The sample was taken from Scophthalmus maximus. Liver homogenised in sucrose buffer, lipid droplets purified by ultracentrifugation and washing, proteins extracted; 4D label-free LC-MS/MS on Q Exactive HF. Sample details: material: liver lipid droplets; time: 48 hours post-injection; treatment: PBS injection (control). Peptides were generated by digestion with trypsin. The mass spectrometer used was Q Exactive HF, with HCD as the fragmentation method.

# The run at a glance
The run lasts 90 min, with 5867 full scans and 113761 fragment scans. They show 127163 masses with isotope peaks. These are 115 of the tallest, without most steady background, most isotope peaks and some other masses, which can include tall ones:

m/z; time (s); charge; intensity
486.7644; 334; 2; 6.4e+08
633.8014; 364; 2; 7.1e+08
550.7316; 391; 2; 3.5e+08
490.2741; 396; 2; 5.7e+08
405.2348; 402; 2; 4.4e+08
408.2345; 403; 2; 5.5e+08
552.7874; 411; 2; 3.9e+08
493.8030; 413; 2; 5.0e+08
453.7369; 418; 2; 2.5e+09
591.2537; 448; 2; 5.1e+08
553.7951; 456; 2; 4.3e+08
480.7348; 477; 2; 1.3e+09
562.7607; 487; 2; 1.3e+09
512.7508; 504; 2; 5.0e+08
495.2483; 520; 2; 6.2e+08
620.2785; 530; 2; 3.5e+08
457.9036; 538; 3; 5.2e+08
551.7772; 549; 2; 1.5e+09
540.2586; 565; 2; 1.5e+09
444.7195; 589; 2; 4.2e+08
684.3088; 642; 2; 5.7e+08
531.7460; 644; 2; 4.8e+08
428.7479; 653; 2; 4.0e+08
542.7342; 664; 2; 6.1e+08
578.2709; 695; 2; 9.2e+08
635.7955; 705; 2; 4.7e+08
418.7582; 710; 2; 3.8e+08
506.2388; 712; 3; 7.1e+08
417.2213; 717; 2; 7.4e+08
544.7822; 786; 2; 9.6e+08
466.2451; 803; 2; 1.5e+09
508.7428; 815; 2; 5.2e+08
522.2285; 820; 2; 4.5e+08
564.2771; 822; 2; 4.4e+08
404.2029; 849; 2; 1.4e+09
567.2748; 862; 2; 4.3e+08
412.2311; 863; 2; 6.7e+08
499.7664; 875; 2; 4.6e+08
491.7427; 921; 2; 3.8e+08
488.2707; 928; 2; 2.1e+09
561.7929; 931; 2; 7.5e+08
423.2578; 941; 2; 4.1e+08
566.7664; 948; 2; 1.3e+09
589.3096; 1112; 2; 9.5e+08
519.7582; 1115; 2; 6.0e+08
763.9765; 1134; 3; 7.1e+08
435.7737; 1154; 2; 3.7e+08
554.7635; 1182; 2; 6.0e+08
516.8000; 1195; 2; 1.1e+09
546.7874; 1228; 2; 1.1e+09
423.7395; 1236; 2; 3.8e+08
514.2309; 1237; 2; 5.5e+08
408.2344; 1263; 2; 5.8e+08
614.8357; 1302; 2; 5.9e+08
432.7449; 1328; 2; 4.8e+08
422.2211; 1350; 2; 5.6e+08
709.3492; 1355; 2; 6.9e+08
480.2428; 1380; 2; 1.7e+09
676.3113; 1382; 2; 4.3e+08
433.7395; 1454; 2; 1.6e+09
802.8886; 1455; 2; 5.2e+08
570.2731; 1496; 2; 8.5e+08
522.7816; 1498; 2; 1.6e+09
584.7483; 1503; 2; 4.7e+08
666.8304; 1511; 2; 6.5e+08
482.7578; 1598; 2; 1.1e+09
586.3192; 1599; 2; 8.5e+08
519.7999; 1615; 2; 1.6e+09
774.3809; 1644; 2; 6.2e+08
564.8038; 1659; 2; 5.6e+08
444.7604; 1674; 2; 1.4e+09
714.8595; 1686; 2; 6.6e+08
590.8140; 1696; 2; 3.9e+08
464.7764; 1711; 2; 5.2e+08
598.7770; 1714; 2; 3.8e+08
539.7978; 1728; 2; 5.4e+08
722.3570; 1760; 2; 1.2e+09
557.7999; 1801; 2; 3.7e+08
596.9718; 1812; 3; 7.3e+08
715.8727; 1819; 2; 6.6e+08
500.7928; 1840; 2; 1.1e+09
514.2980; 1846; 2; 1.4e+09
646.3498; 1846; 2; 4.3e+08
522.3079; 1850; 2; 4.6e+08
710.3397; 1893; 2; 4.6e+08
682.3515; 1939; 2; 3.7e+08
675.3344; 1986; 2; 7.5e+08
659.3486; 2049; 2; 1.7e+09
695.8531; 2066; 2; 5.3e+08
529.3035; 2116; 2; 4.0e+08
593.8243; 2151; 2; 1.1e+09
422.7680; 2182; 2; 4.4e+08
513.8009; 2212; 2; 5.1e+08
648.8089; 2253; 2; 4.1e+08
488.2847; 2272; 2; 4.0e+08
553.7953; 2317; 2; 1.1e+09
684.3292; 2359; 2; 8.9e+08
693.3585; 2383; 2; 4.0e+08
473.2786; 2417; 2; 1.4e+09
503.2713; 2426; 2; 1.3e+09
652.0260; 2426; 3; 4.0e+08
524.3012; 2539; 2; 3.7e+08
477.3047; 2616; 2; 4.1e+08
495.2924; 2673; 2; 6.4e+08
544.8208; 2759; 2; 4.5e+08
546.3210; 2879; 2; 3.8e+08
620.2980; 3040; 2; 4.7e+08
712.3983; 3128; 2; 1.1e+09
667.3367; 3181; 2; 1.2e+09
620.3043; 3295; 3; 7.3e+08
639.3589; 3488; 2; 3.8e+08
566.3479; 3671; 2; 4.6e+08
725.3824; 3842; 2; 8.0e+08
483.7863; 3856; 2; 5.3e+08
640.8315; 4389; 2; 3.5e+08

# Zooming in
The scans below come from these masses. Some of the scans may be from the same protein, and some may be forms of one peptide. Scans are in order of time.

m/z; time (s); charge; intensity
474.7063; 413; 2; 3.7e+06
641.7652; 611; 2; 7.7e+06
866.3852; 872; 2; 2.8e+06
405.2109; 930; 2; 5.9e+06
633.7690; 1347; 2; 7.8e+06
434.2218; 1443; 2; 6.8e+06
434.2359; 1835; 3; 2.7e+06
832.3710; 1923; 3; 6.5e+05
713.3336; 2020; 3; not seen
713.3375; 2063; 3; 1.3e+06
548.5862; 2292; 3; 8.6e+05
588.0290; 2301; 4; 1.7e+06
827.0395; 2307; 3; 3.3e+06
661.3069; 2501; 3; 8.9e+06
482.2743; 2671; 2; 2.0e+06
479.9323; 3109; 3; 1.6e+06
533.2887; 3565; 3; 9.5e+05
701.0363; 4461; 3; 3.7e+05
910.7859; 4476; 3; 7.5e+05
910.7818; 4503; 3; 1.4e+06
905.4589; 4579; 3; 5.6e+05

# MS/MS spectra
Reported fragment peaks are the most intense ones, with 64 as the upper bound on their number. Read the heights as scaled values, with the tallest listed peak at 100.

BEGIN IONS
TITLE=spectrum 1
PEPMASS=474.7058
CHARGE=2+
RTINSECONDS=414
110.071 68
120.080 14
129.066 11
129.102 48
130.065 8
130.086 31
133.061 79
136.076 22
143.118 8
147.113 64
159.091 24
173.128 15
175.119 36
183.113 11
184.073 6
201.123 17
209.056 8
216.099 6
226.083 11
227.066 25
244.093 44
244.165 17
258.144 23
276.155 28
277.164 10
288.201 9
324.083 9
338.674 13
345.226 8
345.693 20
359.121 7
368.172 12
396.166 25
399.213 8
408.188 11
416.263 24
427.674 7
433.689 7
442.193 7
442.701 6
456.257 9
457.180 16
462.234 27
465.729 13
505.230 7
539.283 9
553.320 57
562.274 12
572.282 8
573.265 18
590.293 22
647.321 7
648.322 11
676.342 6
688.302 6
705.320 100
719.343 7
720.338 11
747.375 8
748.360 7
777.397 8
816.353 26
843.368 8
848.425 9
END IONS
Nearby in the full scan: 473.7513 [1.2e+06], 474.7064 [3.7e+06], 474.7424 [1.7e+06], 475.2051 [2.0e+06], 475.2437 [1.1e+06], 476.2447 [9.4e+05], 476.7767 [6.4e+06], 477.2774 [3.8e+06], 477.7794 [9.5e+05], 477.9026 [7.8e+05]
Fragment ions:
y1+: 147.11
y2+: 276.16
y3+: 462.23
y4+: 590.29
y5+: 705.32
b2+: 244.09
b3+: 359.12
y1-H2O+: 129.10
y1-NH3+: 130.09
y2-H2O+: 258.14
y4-H2O+: 572.28
y4-NH3+: 573.27
y6-NH3+: 816.35
y6-H2O++: 408.19
b2-H2O+: 226.08
b2-NH3+: 227.07
a2+: 216.10
Imm-W: 159.09
Shortlist:
1. DQDQWEK (0.95)

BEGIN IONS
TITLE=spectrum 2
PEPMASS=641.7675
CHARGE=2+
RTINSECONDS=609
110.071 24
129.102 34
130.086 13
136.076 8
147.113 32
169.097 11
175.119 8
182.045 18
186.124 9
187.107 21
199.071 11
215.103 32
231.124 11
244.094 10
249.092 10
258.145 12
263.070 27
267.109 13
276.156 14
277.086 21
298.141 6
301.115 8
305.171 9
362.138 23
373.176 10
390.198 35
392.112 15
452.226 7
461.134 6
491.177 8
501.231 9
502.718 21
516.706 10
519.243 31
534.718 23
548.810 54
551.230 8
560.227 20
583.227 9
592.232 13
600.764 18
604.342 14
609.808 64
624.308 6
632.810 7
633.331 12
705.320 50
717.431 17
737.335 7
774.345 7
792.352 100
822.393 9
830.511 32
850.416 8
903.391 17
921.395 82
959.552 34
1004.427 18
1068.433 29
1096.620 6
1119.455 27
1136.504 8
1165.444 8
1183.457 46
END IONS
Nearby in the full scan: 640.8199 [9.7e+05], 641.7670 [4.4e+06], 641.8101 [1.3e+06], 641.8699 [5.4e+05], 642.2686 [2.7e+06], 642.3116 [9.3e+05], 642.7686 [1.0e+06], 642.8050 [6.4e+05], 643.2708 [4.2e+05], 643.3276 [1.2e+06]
Fragment ions:
y1+: 147.11
y2+: 276.16
y3+: 390.20
y4+: 519.24
y5+: 705.32
y6+: 792.35
y7+: 921.40
y8+: 1068.43
y8++: 534.72
y9+: 1183.46
y9++: 592.23
b2+: 215.10
b3+: 362.14
b4+: 491.18
y1-H2O+: 129.10
y1-NH3+: 130.09
y2-H2O+: 258.15
y4-H2O+: 501.23
y6-H2O+: 774.35
y7-H2O+: 903.39
y8-CH4SO+: 1004.43
y8-CH4SO++: 502.72
y9-CH4SO+: 1119.46
y9-H2O+: 1165.44
y9-H2O++: 583.23
b3-CH4SO+: 298.14
a2+: 187.11
int EN: 244.09
int M[Oxidation]E-CO: 249.09
int DM[Oxidation]: 263.07
int M[Oxidation]E: 277.09
int DM[Oxidation]E: 392.11
Shortlist:
1. VDM[Oxidation]ESWENEK (0.99)

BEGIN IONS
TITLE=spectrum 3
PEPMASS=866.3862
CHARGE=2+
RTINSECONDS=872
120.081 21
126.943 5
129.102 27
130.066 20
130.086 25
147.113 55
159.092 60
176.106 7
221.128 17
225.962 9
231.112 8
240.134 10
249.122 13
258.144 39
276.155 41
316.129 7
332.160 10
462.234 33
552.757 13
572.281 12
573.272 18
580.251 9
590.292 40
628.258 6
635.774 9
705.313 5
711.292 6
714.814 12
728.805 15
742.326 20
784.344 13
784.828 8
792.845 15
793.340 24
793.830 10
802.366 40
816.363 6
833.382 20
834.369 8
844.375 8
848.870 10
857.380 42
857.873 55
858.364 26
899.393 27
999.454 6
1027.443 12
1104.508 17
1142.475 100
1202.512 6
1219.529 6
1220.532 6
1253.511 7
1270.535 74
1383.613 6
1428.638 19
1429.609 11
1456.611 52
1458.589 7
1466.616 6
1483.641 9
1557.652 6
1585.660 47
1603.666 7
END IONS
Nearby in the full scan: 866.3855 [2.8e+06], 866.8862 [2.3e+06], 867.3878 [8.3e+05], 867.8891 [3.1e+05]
Compared with scan 1, this peptide measures about 783.36 Da heavier. The peaks in common include scan 1's y1+, y2+, y3+, y4+ and y5+. Moved by the same mass: scan 1's b2+ to 1027.44 (b8+ here), b3+ to 1142.48 (b9+ here).
Fragment ions:
y1+: 147.11
y2+: 276.16
y3+: 462.23
y4+: 590.29
y5+: 705.31
y6+: 833.38
y8+: 1104.51
y8++: 552.76
y9+: 1219.53
y11+: 1483.64
y11++: 742.33
y12++: 792.85
b2+: 249.12
b5+: 628.26
b7+: 899.39
b8+: 1027.44
b9+: 1142.48
b10+: 1270.54
b10++: 635.77
b11+: 1456.61
b11++: 728.81
b12+: 1585.66
b12++: 793.34
y1-H2O+: 129.10
y1-NH3+: 130.09
y2-H2O+: 258.14
y4-H2O+: 572.28
y4-NH3+: 573.27
y6-NH3+: 816.36
y9-NH3+: 1202.51
y11-NH3+: 1466.62
y12-NH3++: 784.34
b2-H2O+: 231.11
b3-H2O+: 332.16
b10-NH3+: 1253.51
b12-NH3++: 784.83
a2+: 221.13
a8+: 999.45
a12+: 1557.65
parent-H2O++: 857.38
parent-NH3++: 857.87
int WE: 316.13
Imm-F: 120.08
Imm-W: 159.09
y9+ 13C: 1220.53
Shortlist:
1. FTTYDRDQDQWEK (0.99)

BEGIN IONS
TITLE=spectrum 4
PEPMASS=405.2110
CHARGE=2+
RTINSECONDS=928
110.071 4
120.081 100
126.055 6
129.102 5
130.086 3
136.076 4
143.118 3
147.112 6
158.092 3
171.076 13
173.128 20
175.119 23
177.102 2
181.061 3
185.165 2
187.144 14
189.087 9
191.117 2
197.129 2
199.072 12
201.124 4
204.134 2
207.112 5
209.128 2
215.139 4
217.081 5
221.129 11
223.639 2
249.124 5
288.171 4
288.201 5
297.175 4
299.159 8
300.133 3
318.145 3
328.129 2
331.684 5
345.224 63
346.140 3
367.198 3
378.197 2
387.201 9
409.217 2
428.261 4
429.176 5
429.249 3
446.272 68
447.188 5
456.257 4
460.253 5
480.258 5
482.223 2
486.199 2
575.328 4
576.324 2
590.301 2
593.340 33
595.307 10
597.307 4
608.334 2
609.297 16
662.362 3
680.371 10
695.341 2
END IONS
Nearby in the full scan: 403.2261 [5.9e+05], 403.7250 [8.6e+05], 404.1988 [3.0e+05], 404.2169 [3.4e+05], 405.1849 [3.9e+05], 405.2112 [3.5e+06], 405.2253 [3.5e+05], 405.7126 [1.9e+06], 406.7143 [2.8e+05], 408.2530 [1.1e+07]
Fragment ions:
y1+: 175.12
y2+: 288.20
y3+: 345.22
y4+: 446.27
y4++: 223.64
y5+: 593.34
y5++: 297.18
y6+: 680.37
b2+: 217.08
y1-NH3+: 158.09
y4-H2O+: 428.26
y4-NH3+: 429.25
y5-H2O+: 575.33
y5-H2O++: 288.17
y6-H2O+: 662.36
y6-H2O++: 331.68
b2-H2O+: 199.07
b3-H2O+: 346.14
b4-H2O+: 447.19
a2+: 189.09
int FT-CO: 221.13
int FT: 249.12
Imm-F: 120.08
Shortlist:
1. ESFTGLR (0.99)

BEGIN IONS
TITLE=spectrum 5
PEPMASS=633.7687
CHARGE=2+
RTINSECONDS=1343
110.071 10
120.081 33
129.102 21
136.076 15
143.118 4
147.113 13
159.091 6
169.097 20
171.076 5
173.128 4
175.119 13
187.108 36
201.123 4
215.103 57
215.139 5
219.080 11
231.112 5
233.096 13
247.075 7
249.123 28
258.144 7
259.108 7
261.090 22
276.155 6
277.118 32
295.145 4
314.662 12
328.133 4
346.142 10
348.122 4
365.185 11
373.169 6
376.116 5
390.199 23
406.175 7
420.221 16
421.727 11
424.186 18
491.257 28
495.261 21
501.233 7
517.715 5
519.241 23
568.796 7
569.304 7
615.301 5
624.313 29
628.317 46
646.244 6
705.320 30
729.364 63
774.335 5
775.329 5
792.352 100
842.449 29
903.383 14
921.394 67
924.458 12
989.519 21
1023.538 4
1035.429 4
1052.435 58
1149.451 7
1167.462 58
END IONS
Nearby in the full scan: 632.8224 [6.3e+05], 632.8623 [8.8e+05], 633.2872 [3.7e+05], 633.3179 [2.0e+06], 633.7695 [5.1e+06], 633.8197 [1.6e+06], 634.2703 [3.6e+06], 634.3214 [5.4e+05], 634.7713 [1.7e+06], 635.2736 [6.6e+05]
Compared with scan 2, this peptide measures about 16.00 Da lighter. Shared peaks include scan 2's b2+, y1+, y2+, y3+, y4+, y5+, y6+ and y7+. Moved by the same mass: that scan's b3+ to 346.14, y8+ to 1052.44, y9+ to 1167.46.
Fragment ions:
y1+: 147.11
y2+: 276.16
y3+: 390.20
y4+: 519.24
y5+: 705.32
y6+: 792.35
y7+: 921.39
y8+: 1052.44
y9+: 1167.46
b2+: 215.10
b3+: 346.14
y1-H2O+: 129.10
y2-H2O+: 258.14
y3-NH3+: 373.17
y4-H2O+: 501.23
y6-H2O+: 774.34
y6-NH3+: 775.33
y7-H2O+: 903.38
y8-H2O++: 517.72
y9-H2O+: 1149.45
b3-H2O+: 328.13
a2+: 187.11
int DM-CO: 219.08
int ME-CO: 233.10
int DM: 247.08
int ME: 261.09
int MES: 348.12
int DME: 376.12
Imm-W: 159.09
Shortlist:
1. VDMESWENEK (0.99)
Probably co-isolated: EFFLTHASSAR (2+, m/z 633.32): y1+ 175.12, b2+ 277.12, y4+ 420.22, b3+ 424.19, y5+ 491.26, y6+ 628.32, y7+ 729.36, y8+ 842.45, y9+ 989.52

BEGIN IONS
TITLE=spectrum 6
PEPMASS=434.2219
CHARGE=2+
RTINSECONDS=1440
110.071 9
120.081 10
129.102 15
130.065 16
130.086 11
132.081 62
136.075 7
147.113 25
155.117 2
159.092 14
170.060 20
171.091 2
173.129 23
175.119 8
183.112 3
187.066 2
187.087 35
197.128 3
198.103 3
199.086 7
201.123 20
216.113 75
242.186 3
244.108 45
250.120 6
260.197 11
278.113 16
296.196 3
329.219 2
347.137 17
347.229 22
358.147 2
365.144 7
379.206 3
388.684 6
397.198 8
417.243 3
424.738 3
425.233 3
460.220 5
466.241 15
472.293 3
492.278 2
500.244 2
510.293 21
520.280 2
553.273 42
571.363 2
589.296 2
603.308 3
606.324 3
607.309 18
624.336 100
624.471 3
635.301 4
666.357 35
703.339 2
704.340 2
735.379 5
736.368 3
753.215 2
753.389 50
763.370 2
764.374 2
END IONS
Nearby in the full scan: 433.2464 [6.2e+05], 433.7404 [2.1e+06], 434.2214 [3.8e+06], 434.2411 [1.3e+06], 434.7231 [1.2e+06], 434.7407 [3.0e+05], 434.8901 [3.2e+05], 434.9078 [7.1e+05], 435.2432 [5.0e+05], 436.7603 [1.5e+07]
Fragment ions:
y1+: 147.11
y2+: 260.20
y3+: 347.23
y4+: 510.29
y5+: 624.34
b2+: 244.11
y1-H2O+: 129.10
y1-NH3+: 130.09
y2-H2O+: 242.19
y3-H2O+: 329.22
y4-H2O+: 492.28
y5-H2O+: 606.32
y5-NH3+: 607.31
y6-NH3++: 397.20
a2+: 216.11
int SL-CO: 173.13
int SL-H2O: 183.11
int SL: 201.12
int NY-CO: 250.12
int NY: 278.11
int NYS-H2O: 347.14
int NYS: 365.14
Imm-Y: 136.08
Imm-W: 159.09
Shortlist:
1. GWNYSLK (0.99)

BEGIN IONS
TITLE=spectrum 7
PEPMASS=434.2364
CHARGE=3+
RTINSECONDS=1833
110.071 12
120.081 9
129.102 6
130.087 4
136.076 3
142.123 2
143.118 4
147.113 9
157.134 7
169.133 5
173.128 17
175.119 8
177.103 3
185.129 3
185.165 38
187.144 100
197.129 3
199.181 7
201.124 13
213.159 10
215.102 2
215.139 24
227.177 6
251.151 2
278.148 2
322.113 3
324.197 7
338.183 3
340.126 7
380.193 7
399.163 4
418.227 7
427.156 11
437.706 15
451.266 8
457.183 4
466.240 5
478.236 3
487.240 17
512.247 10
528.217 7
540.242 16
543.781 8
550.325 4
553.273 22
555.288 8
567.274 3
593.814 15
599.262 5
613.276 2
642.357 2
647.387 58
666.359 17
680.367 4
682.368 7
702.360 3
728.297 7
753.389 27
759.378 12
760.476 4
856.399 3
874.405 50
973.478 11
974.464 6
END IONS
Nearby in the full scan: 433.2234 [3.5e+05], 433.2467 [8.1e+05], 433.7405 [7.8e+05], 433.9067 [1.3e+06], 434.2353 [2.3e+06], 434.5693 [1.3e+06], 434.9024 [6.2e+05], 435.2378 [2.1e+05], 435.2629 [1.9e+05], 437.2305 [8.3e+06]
Fragment ions:
y1+: 147.11
y4+: 418.23
y5+: 555.29
y5++: 278.15
y6+: 702.36
y7+: 759.38
y7++: 380.19
y8+: 874.41
y8++: 437.71
y9+: 973.48
y9++: 487.24
y10++: 543.78
b2+: 215.14
y1-H2O+: 129.10
y1-NH3+: 130.09
y8-H2O+: 856.40
y9-H2O++: 478.24
b2-H2O+: 197.13
a2+: 187.14
int LV-CO: 185.17
int LL-CO: 199.18
int LV: 213.16
int VD: 215.10
int LL: 227.18
int DGFH: 457.18
Imm-H: 110.07
Imm-F: 120.08
Shortlist:
1. TLLVDGFHAAEK (0.99)
Probably co-isolated: LSSDHIPVLYR (3+, m/z 433.91): y1+ 175.12, b2+ 201.12, y2+ 338.18, y3+ 451.27, b5+ 540.24, y5+ 647.39, y6+ 760.48

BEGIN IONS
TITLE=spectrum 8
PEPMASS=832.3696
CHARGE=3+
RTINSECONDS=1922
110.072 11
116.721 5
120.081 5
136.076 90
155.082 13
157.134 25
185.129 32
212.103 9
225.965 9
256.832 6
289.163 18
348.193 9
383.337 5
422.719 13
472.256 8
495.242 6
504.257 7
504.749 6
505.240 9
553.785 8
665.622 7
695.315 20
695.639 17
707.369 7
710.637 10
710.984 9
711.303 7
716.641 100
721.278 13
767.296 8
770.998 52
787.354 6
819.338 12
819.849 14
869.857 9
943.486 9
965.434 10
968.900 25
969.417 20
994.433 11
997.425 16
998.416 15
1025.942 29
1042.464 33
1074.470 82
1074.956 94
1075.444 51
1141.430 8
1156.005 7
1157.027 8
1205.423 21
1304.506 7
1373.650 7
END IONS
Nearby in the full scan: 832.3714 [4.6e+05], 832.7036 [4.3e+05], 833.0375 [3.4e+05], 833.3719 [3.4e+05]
Fragment ions:
y3+: 289.16
y5+: 505.24
y7+: 767.30
y10+: 1205.42
y11+: 1304.51
y12++: 721.28
y14++: 819.34
y15++: 869.86
y17++: 968.90
y18++: 997.43
y19++: 1025.94
y20++: 1074.47
y20+++: 716.64
y21++: 1156.01
y21+++: 771.00
b2+: 185.13
b3+: 348.19
y10-CH4SO+: 1141.43
y20-CH4SO++: 1042.46
a2+: 157.13
int PG: 155.08
int PGG: 212.10
Imm-H: 110.07
Imm-Y: 136.08
Shortlist:
1. AIYPGGPTTPVHVYC[Carbamidomethyl]DM[Oxidation]DTDGGR (0.99)

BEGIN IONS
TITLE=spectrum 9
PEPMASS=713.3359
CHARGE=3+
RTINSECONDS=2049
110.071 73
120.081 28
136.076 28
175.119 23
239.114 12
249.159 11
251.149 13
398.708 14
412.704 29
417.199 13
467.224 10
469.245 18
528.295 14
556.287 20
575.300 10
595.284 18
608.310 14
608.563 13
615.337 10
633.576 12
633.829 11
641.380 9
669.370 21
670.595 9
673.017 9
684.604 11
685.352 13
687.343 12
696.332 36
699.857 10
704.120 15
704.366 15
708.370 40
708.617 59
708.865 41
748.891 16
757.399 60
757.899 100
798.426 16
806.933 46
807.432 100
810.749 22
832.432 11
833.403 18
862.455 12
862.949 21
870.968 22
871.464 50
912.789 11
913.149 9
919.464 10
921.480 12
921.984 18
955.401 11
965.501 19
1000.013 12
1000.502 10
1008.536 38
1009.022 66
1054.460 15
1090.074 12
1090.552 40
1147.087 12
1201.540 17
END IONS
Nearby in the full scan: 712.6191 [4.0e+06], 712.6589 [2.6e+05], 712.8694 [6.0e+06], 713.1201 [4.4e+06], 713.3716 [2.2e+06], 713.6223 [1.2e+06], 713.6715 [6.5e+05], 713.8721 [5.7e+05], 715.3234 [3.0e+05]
Fragment ions:
y1+: 175.12
y7+: 955.40
y8+: 1054.46
y9+: 1201.54
b6+: 687.34
b7++: 412.70
b8++: 469.25
b8-H2O+: 919.46
Imm-H: 110.07
Imm-F: 120.08
Imm-Y: 136.08
Shortlist:
1. RSDLQSHLFVDC[Carbamidomethyl]NDIYR (0.55)

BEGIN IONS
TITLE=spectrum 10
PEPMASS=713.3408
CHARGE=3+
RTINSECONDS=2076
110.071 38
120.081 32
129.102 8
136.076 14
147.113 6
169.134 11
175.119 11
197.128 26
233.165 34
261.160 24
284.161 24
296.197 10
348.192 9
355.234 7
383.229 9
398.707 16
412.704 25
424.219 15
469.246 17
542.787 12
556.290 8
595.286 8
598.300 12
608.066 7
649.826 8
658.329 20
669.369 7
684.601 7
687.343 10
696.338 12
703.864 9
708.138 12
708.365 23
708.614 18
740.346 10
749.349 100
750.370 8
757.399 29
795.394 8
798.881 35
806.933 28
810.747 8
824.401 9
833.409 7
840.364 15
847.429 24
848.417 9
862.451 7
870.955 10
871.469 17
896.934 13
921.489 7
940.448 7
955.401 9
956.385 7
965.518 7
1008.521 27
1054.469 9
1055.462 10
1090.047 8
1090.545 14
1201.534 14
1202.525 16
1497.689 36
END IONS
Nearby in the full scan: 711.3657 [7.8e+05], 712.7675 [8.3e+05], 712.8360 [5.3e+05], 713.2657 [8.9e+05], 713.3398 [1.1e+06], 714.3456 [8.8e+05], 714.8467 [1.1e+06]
Fragment ions:
y1+: 175.12
y6+: 840.36
y7+: 955.40
y8+: 1054.47
y9+: 1201.53
b6+: 687.34
b7+: 824.40
b7++: 412.70
b8++: 469.25
b9++: 542.79
b11++: 649.83
Imm-H: 110.07
Imm-F: 120.08
Imm-Y: 136.08
Shortlist:
1. RSDLQSHLFVDC[Carbamidomethyl]NDIYR (0.90)

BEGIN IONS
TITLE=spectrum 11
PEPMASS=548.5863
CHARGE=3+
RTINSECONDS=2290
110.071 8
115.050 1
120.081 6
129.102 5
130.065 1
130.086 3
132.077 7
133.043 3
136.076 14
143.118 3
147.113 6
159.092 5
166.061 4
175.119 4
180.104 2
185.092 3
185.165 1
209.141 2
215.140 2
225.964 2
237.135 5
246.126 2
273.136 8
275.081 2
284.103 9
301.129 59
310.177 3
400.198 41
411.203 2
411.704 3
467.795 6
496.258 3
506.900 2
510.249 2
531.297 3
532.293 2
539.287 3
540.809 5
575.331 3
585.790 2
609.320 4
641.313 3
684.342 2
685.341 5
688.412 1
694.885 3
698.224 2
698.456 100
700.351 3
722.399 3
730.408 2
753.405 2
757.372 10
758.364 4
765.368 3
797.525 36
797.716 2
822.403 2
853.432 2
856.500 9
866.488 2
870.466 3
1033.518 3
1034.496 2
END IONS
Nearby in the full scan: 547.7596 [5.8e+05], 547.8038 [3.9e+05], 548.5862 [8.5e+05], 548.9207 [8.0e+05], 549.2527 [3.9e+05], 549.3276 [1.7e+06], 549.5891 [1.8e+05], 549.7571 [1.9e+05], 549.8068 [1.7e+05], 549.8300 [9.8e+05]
Fragment ions:
y1+: 147.11
y2+: 310.18
y3+: 496.26
y5+: 700.35
y6+: 757.37
y7+: 870.47
y8+: 1033.52
y9++: 585.79
y11++: 685.34
y12++: 765.37
b2+: 275.08
y1-H2O+: 129.10
y1-NH3+: 130.09
y7-NH3+: 853.43
y10-NH3++: 641.31
Imm-H: 110.07
Imm-F: 120.08
Imm-C(cam): 133.04
Imm-Y: 136.08
Imm-W: 159.09
Shortlist:
1. NC[Carbamidomethyl]AQHYLGGFWYK (0.99)

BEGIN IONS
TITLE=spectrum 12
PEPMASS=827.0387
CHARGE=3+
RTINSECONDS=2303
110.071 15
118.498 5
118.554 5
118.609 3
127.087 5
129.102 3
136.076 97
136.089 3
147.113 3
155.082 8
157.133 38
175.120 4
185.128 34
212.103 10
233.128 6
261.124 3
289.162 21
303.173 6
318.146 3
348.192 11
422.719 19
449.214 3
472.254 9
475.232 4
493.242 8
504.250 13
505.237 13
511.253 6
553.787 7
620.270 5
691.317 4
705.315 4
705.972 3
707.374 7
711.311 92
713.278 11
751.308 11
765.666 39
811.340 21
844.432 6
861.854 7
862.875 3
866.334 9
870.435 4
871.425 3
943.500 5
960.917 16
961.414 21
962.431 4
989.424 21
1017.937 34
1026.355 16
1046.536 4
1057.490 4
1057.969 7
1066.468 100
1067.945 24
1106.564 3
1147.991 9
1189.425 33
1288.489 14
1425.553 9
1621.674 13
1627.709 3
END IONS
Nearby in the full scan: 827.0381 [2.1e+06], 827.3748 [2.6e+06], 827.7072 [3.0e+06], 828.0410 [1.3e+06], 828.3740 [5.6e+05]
Compared with scan 8, the neutral mass is about 15.99 Da lighter. The peaks in common include that scan's b2+, b3+, y3+ and y5+. Moved by the same mass, divided by the ion's charge: scan 8's y7+ to 751.31, y10+ to 1189.43, y11+ to 1288.49, y12++ to 713.28, y14++ to 811.34.
Fragment ions:
y1+: 175.12
y3+: 289.16
y5+: 505.24
y6+: 620.27
y7+: 751.31
y8+: 866.33
y9+: 1026.36
y10+: 1189.43
y11+: 1288.49
y12+: 1425.55
y12++: 713.28
y14+: 1621.67
y14++: 811.34
y15++: 861.85
y17++: 960.92
y18++: 989.42
y19++: 1017.94
y20++: 1066.47
y20+++: 711.31
y21++: 1147.99
y21+++: 765.67
b2+: 185.13
b3+: 348.19
a2+: 157.13
int PG-CO: 127.09
int PG: 155.08
int PGG: 212.10
int YP-CO: 233.13
int YP: 261.12
int YPG: 318.15
int PGGPTT: 511.25
Imm-H: 110.07
Imm-Y: 136.08
y17++ 13C: 961.41
Shortlist:
1. AIYPGGPTTPVHVYC[Carbamidomethyl]DMDTDGGR (0.99)

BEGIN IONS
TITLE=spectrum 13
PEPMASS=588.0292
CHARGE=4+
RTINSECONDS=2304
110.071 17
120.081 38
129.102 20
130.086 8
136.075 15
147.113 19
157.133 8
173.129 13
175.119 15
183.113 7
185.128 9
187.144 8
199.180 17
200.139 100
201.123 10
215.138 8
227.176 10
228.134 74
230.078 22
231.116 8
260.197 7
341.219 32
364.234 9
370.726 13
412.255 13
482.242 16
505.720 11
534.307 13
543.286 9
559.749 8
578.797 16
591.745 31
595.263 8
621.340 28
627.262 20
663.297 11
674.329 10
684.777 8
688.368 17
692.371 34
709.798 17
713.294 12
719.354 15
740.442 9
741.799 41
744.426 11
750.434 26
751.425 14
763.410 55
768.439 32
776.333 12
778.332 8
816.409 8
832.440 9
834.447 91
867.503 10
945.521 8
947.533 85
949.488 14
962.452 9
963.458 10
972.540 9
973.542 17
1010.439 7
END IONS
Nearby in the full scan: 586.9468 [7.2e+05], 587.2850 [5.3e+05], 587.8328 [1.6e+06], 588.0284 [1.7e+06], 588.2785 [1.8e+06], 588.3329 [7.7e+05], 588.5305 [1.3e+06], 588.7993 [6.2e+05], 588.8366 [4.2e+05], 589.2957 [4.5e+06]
Fragment ions:
y1+: 147.11
y7+: 776.33
y9+: 1010.44
y9++: 505.72
y11++: 591.75
y12++: 627.26
y13++: 684.78
y14++: 713.29
y15++: 741.80
b2+: 227.18
b3+: 364.23
b7+: 768.44
b8+: 867.50
y1-H2O+: 129.10
y1-NH3+: 130.09
y11-CH4SO++: 559.75
y12-CH4SO++: 595.26
y15-CH4SO++: 709.80
b7-H2O+: 750.43
a2+: 199.18
a7+: 740.44
int GGD: 230.08
Imm-H: 110.07
Imm-F: 120.08
Shortlist:
1. LLHLGSFVGGDAGDSFSNHGSM[Oxidation]K (0.98)

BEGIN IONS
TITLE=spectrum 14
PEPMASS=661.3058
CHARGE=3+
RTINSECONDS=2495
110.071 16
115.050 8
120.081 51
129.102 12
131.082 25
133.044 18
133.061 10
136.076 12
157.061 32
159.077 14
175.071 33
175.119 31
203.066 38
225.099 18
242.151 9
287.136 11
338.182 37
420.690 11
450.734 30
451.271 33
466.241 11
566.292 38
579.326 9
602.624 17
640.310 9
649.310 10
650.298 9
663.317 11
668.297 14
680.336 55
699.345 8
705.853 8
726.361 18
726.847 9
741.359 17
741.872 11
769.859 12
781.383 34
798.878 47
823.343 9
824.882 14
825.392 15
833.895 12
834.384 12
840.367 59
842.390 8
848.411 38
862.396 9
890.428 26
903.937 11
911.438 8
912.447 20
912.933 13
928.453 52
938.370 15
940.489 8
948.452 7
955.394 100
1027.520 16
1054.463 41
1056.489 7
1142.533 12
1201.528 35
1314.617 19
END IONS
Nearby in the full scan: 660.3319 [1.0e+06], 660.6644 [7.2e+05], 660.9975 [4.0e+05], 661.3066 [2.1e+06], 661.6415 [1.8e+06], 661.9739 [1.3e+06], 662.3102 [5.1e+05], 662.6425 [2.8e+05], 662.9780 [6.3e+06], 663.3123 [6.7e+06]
Compared with scan 10, the neutral mass is about 156.10 Da lighter. Shared peaks include scan 10's y1+, y6+, y7+, y8+ and y9+. Moved by the same mass: that scan's b7+ to 668.30 (b6+ here).
Fragment ions:
y1+: 175.12
y2+: 338.18
y3+: 451.27
y4+: 566.29
y5+: 680.34
y6+: 840.37
y6++: 420.69
y7+: 955.39
y8+: 1054.46
y9+: 1201.53
y10+: 1314.62
y12++: 769.86
y14++: 890.43
b2+: 203.07
b6+: 668.30
b7+: 781.38
b8+: 928.45
b9+: 1027.52
y6-NH3+: 823.34
y7-NH3+: 938.37
y13-H2O++: 824.88
a2+: 175.07
a6+: 640.31
int SH: 225.10
int LQ: 242.15
int LQSH: 466.24
Imm-H: 110.07
Imm-F: 120.08
Imm-C(cam): 133.04
Imm-Y: 136.08
Shortlist:
1. SDLQSHLFVDC[Carbamidomethyl]NDIYR (0.99)

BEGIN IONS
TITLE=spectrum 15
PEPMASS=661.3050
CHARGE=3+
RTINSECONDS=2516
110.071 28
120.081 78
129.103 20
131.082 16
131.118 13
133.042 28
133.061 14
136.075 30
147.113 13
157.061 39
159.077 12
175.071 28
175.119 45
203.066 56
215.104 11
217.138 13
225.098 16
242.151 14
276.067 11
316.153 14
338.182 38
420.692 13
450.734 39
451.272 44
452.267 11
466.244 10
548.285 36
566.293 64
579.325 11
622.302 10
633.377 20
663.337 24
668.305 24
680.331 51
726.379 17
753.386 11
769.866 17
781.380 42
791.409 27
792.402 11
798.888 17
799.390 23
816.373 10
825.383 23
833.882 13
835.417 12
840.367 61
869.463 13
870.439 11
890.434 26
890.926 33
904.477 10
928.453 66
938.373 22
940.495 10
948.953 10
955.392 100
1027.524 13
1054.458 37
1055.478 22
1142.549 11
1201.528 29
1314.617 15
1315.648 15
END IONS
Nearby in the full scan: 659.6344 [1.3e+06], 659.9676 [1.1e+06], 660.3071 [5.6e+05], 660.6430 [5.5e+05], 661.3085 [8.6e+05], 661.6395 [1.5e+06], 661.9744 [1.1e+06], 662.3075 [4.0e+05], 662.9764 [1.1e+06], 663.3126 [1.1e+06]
Same precursor as scan 14 and at about the same time. Shared peaks include scan 14's y6+, y6++, y7+, y8+, y9+, y10+, y12++ and y14++.
Fragment ions:
y1+: 175.12
y2+: 338.18
y3+: 451.27
y4+: 566.29
y5+: 680.33
y6+: 840.37
y6++: 420.69
y7+: 955.39
y8+: 1054.46
y9+: 1201.53
y10+: 1314.62
y12++: 769.87
y13++: 833.88
y14++: 890.43
b2+: 203.07
b3+: 316.15
b6+: 668.31
b7+: 781.38
b8+: 928.45
b9+: 1027.52
b10+: 1142.55
y4-H2O+: 548.29
y7-NH3+: 938.37
y13-NH3++: 825.38
a2+: 175.07
a7+: 753.39
int VD: 215.10
int SH: 225.10
int LQ: 242.15
int DC[Carbamidomethyl]: 276.07
int LQSH: 466.24
Imm-H: 110.07
Imm-F: 120.08
Imm-C(cam): 133.04
Imm-Y: 136.08
Shortlist:
1. SDLQSHLFVDC[Carbamidomethyl]NDIYR (0.99)

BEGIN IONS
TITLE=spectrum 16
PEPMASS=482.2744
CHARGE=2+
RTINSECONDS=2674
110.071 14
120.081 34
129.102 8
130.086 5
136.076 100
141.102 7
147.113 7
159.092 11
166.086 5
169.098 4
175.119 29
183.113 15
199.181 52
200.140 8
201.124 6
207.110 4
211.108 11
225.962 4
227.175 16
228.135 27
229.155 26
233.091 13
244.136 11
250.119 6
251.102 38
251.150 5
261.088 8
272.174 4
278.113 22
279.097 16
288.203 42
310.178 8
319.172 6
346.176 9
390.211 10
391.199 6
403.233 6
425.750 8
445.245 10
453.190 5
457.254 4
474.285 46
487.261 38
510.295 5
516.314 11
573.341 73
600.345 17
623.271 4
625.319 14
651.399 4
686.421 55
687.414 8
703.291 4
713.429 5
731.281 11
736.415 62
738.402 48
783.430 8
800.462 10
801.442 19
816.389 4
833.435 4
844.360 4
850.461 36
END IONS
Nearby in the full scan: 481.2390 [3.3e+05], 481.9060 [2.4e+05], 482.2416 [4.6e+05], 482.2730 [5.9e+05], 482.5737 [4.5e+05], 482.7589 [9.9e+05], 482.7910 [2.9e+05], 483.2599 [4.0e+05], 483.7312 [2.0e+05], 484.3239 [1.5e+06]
Fragment ions:
y1+: 175.12
y2+: 288.20
y3+: 474.29
y5+: 736.42
y6+: 850.46
b2+: 228.14
b3+: 391.20
y3-NH3+: 457.25
y6-NH3+: 833.44
b2-NH3+: 211.11
a2+: 200.14
int NY-CO: 250.12
int NY: 278.11
Imm-Y: 136.08
Imm-W: 159.09
Shortlist:
1. LNYVWLR (0.99)

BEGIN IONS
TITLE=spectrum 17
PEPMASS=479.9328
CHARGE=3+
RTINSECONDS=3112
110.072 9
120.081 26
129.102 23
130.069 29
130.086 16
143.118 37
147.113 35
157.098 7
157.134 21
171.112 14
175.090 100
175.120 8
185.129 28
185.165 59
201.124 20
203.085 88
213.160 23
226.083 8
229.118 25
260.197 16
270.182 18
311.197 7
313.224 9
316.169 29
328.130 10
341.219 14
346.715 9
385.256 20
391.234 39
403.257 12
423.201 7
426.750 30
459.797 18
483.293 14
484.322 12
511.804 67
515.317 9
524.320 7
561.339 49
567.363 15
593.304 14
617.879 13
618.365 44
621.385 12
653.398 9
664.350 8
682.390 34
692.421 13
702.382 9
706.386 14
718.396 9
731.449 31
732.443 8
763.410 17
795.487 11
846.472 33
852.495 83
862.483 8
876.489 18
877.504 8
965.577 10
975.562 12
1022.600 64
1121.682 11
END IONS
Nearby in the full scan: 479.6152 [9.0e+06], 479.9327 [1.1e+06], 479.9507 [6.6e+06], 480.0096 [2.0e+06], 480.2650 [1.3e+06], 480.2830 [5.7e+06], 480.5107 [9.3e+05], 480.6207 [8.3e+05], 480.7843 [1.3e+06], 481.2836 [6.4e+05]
Fragment ions:
y1+: 175.12
y3+: 385.26
y4+: 484.32
y5+: 621.39
y5++: 311.20
y6+: 692.42
y6++: 346.72
y7++: 403.26
y8++: 459.80
y9++: 524.32
y9-H2O++: 515.32
b2-H2O+: 226.08
Imm-H: 110.07
Imm-F: 120.08
Shortlist:
1. ENFELLAHVPIR (0.90)
Probably co-isolated: MALVGLGIDHAVLK (3+, m/z 479.62): y1+ 147.11, b2+ 203.09, y2+ 260.20, b3+ 316.17, y5+ 567.36, y6+ 682.39, y8+ 852.50, y9+ 965.58, y10+ 1022.60

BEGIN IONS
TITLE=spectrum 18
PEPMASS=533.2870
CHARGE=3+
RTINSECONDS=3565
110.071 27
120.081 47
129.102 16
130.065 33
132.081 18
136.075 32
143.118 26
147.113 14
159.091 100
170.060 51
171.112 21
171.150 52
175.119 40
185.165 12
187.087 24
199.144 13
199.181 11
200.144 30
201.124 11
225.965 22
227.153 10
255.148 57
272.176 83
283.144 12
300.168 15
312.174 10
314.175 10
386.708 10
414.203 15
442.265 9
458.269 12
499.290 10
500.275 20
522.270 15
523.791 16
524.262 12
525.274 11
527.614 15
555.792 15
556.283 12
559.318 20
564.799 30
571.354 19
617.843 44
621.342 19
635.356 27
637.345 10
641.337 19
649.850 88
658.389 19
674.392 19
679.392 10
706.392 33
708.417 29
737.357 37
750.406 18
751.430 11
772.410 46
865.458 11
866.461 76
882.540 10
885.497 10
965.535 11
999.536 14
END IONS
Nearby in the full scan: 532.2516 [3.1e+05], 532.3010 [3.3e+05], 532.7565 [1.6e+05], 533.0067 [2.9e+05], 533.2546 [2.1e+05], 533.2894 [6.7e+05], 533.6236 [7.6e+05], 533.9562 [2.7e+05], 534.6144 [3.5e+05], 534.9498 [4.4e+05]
Fragment ions:
y1+: 175.12
y4+: 522.27
y5+: 635.36
y6+: 772.41
y6++: 386.71
y7+: 885.50
y8+: 999.54
y8++: 500.28
y9++: 564.80
y10++: 621.34
y11++: 649.85
y12++: 706.39
b2+: 300.17
y4-CH4SO+: 458.27
y5-CH4SO+: 571.35
y6-CH4SO+: 708.42
y9-H2O++: 555.79
y9-NH3++: 556.28
y11-NH3++: 641.34
y12-CH4SO++: 674.39
a2+: 272.18
parent-NH3+++: 527.61
int GLEN: 414.20
Imm-H: 110.07
Imm-W: 159.09
Shortlist:
1. WLGLENIHLM[Oxidation]SLR (0.99)

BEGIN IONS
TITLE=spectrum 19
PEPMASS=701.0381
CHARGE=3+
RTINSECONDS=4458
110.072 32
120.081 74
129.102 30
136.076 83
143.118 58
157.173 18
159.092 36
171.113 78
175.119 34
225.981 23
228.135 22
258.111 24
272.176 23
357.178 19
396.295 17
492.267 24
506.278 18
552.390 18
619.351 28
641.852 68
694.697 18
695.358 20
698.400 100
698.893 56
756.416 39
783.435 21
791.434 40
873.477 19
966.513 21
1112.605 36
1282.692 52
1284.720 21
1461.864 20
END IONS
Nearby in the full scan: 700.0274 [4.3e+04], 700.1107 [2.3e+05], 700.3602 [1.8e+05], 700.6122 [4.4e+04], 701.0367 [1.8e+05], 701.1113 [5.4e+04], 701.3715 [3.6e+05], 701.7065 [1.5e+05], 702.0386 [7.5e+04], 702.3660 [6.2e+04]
Fragment ions:
y1+: 175.12
y4+: 506.28
y5+: 619.35
y6+: 756.42
y8++: 492.27
y9+: 1112.61
y11+: 1282.69
y11++: 641.85
y12++: 698.40
y13++: 791.43
b2+: 171.11
b3+: 228.14
b4+: 357.18
y8-NH3+: 966.51
a2+: 143.12
parent-NH3+++: 695.36
int AGE: 258.11
Imm-H: 110.07
Imm-Y: 136.08
Imm-W: 159.09
Shortlist:
1. VAGEYWLGLENIHLMSLR (0.99)

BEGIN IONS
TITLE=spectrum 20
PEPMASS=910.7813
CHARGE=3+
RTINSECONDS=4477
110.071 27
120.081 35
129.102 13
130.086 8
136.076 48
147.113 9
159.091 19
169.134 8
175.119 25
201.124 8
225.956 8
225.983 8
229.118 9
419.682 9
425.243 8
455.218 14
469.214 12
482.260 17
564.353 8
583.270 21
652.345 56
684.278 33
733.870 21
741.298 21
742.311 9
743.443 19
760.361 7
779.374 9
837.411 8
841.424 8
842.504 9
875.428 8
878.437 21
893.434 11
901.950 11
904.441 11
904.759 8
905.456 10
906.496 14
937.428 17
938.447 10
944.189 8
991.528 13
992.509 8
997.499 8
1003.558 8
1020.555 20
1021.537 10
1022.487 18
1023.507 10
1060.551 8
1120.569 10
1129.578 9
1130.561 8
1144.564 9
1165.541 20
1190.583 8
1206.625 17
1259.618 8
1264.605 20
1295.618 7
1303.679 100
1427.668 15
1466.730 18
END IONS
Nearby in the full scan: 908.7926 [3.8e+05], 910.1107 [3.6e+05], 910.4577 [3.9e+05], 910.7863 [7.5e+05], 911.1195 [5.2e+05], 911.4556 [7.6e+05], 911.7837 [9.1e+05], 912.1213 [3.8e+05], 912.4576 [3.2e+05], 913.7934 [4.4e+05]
Fragment ions:
y1+: 175.12
y4+: 564.35
y7+: 906.50
y8+: 1020.56
y9+: 1206.63
y10+: 1303.68
y10++: 652.35
y11+: 1466.73
y11++: 733.87
b6+: 684.28
b7+: 741.30
b8++: 419.68
b9+: 937.43
b9++: 469.21
b11+: 1165.54
b11++: 583.27
b12+: 1264.61
b13+: 1427.67
int LD-CO: 201.12
int LD: 229.12
int PVLD: 425.24
Imm-H: 110.07
Imm-Y: 136.08
Imm-W: 159.09
Shortlist:
1. NHM[Oxidation]N[Deamidated]GIGPVLDVYPWNNEVYLIR (0.80)
2. N[Deamidated]HM[Oxidation]NGIGPVLDVYPWNNEVYLIR (0.15)

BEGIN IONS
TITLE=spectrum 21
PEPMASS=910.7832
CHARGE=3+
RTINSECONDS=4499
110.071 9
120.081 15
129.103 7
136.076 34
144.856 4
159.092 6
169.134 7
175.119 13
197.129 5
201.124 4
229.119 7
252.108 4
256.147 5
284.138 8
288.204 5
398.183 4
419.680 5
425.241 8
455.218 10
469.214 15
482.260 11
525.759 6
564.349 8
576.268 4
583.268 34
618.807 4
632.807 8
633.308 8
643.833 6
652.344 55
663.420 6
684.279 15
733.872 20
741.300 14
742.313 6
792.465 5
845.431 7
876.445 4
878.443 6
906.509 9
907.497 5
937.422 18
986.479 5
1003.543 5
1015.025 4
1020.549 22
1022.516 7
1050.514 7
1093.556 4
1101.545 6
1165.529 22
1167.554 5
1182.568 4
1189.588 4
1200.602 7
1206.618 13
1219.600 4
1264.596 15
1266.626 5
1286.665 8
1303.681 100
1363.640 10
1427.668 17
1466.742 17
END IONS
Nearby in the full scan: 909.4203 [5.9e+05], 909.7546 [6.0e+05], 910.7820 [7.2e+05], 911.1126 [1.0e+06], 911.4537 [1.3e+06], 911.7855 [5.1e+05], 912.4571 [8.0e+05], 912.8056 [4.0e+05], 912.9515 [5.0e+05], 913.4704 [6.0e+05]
Fragment ions:
y1+: 175.12
y2+: 288.20
y4+: 564.35
y5+: 663.42
y6+: 792.47
y7+: 906.51
y8+: 1020.55
y9+: 1206.62
y10+: 1303.68
y10++: 652.34
y11+: 1466.74
y11++: 733.87
b2+: 252.11
b6+: 684.28
b7+: 741.30
b8++: 419.68
b9+: 937.42
b9++: 469.21
b10+: 1050.51
b10++: 525.76
b11+: 1165.53
b11++: 583.27
b12+: 1264.60
b12++: 632.81
b13+: 1427.67
y9-NH3+: 1189.59
y10-NH3+: 1286.67
y10-NH3++: 643.83
y17-H2O++: 1015.03
b12-CH4SO+: 1200.60
a10+: 1022.52
int PV-CO: 169.13
int PV: 197.13
int LD-CO: 201.12
int LD: 229.12
int PW-CO: 256.15
int PW: 284.14
int PWN: 398.18
int PVLD: 425.24
Imm-H: 110.07
Imm-Y: 136.08
Imm-W: 159.09
b12++ 13C: 633.31
Shortlist:
1. NHM[Oxidation]N[Deamidated]GIGPVLDVYPWNNEVYLIR (0.85)
2. N[Deamidated]HM[Oxidation]NGIGPVLDVYPWNNEVYLIR (0.05)

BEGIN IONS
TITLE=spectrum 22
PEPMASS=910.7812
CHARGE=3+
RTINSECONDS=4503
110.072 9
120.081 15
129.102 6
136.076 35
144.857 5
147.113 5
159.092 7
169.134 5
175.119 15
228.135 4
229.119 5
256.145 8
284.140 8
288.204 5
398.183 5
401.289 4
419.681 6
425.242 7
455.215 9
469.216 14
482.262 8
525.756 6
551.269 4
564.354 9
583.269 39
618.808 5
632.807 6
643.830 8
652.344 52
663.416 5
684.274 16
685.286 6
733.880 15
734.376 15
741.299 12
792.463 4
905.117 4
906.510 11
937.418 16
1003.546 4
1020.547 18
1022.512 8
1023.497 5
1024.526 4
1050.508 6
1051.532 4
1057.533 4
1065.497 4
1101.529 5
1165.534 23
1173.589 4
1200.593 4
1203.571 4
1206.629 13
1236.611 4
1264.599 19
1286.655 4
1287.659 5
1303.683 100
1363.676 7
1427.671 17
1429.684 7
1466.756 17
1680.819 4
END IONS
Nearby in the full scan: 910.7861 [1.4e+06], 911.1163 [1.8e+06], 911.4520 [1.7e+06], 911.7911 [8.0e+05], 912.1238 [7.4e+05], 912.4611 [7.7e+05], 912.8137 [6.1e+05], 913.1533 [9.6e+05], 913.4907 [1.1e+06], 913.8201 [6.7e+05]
Same precursor as scan 21 and at about the same time. The peaks in common include scan 21's y6+, y7+, y8+, y9+, y10+, y10++, y11+ and y11++.
Fragment ions:
y1+: 175.12
y2+: 288.20
y3+: 401.29
y4+: 564.35
y5+: 663.42
y6+: 792.46
y7+: 906.51
y8+: 1020.55
y9+: 1206.63
y10+: 1303.68
y10++: 652.34
y11+: 1466.76
y11++: 733.88
y13+: 1680.82
b6+: 684.27
b7+: 741.30
b8++: 419.68
b9+: 937.42
b9++: 469.22
b10+: 1050.51
b10++: 525.76
b11+: 1165.53
b11++: 583.27
b12+: 1264.60
b12++: 632.81
b13+: 1427.67
y10-NH3+: 1286.66
y10-NH3++: 643.83
b11-CH4SO+: 1101.53
b13-CH4SO+: 1363.68
a10+: 1022.51
a12+: 1236.61
parent-NH3+++: 905.12
int GIG: 228.14
int LD: 229.12
int PW-CO: 256.15
int PW: 284.14
int PWN: 398.18
int PVLD: 425.24
Imm-H: 110.07
Imm-Y: 136.08
Imm-W: 159.09
y11++ 13C: 734.38
y10-NH3+ 13C: 1287.66
Shortlist:
1. NHM[Oxidation]N[Deamidated]GIGPVLDVYPWNNEVYLIR (0.80)
2. N[Deamidated]HM[Oxidation]NGIGPVLDVYPWNNEVYLIR (0.10)

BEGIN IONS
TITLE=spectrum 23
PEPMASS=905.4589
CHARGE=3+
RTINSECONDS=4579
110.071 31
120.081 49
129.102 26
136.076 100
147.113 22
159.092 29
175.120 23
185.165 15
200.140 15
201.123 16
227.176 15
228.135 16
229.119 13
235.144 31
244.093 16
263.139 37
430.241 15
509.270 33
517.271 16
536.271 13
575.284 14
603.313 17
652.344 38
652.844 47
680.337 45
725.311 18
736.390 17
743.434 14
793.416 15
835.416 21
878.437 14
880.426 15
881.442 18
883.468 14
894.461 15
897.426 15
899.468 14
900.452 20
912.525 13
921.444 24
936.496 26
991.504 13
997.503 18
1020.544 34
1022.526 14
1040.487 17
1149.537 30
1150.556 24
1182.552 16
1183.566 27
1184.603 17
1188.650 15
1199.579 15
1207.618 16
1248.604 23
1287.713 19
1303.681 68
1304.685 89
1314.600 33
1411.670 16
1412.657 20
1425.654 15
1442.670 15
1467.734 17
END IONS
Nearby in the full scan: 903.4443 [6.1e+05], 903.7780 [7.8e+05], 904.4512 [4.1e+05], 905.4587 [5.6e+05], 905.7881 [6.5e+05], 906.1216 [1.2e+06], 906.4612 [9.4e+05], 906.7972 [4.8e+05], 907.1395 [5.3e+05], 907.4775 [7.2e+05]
Fragment ions:
y1+: 175.12
y8+: 1020.54
y10+: 1303.68
y10++: 652.34
b7+: 725.31
b11+: 1149.54
b12+: 1248.60
b13+: 1411.67
int GIG: 228.14
Imm-H: 110.07
Imm-Y: 136.08
Imm-W: 159.09
y10++ 13C: 652.84
y10+ 13C: 1304.69
Shortlist:
1. NHMN[Deamidated]GIGPVLDVYPWNNEVYLIR (0.40)
2. N[Deamidated]HMNGIGPVLDVYPWNNEVYLIR (0.15)

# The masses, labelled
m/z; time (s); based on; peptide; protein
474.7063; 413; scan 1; DQDQWEK; Putative cdc42-interacting protein 4 (A0A2U9BNC5)
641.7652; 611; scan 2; VDM[Oxidation]ESWENEK; Putative cdc42-interacting protein 4 (A0A2U9BNC5)
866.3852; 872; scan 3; FTTYDRDQDQWEK; Putative cdc42-interacting protein 4 (A0A2U9BNC5)
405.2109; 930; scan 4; ESFTGLR; Trimethyllysine dioxygenase, mitochondrial (A0A2U9B946)
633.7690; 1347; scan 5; VDMESWENEK; Putative cdc42-interacting protein 4 (A0A2U9BNC5)
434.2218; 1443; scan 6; GWNYSLK; Putative cdc42-interacting protein 4 (A0A2U9BNC5)
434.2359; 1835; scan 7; TLLVDGFHAAEK; Trimethyllysine dioxygenase, mitochondrial (A0A2U9B946)
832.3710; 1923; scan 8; AIYPGGPTTPVHVYC[Carbamidomethyl]DM[Oxidation]DTDGGR; Putative cdc42-interacting protein 4 (A0A2U9BNC5)
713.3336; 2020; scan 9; RSDLQSHLFVDC[Carbamidomethyl]NDIYR (uncertain); Putative cdc42-interacting protein 4 (A0A2U9BNC5), if the peptide is right
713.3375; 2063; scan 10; RSDLQSHLFVDC[Carbamidomethyl]NDIYR; Putative cdc42-interacting protein 4 (A0A2U9BNC5)
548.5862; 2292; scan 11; NC[Carbamidomethyl]AQHYLGGFWYK; Putative cdc42-interacting protein 4 (A0A2U9BNC5)
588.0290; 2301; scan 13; LLHLGSFVGGDAGDSFSNHGSM[Oxidation]K; Putative cdc42-interacting protein 4 (A0A2U9BNC5)
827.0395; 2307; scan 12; AIYPGGPTTPVHVYC[Carbamidomethyl]DMDTDGGR; Putative cdc42-interacting protein 4 (A0A2U9BNC5)
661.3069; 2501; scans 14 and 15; SDLQSHLFVDC[Carbamidomethyl]NDIYR; Putative cdc42-interacting protein 4 (A0A2U9BNC5)
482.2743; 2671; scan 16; LNYVWLR; Trimethyllysine dioxygenase, mitochondrial (A0A2U9B946)
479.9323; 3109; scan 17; ENFELLAHVPIR; Trimethyllysine dioxygenase, mitochondrial (A0A2U9B946)
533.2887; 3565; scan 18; WLGLENIHLM[Oxidation]SLR; Putative cdc42-interacting protein 4 (A0A2U9BNC5)
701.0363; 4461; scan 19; VAGEYWLGLENIHLMSLR; Putative cdc42-interacting protein 4 (A0A2U9BNC5)
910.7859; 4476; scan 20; NHM[Oxidation]N[Deamidated]GIGPVLDVYPWNNEVYLIR (site uncertain); Trimethyllysine dioxygenase, mitochondrial (A0A2U9B946)
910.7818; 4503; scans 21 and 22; NHM[Oxidation]N[Deamidated]GIGPVLDVYPWNNEVYLIR (site uncertain); Trimethyllysine dioxygenase, mitochondrial (A0A2U9B946)
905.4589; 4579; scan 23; NHMN[Deamidated]GIGPVLDVYPWNNEVYLIR (only a guess); Trimethyllysine dioxygenase, mitochondrial (A0A2U9B946), if the peptide is right

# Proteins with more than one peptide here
- Scans 1, 2, 3, 5, 6, 8, 10, 11, 12, 13, 14, 15, 18 and 19: 11 peptides of Putative cdc42-interacting protein 4 (SMAX5B_011533, A0A2U9BNC5). These scans cover residues 17-33, 44-66, 94-111, 118-127, 145-193 and 224-230 of its 642 residues. Scan 9 may belong here too.
- Scans 4, 7, 16, 17, 20, 21 and 22: 5 peptides of Trimethyllysine dioxygenase, mitochondrial (SMAX5B_004016, A0A2U9B946). These scans cover residues 55-61, 256-267, 274-285, 297-319 and 379-385 of its 408 residues. Scan 23 may belong here too.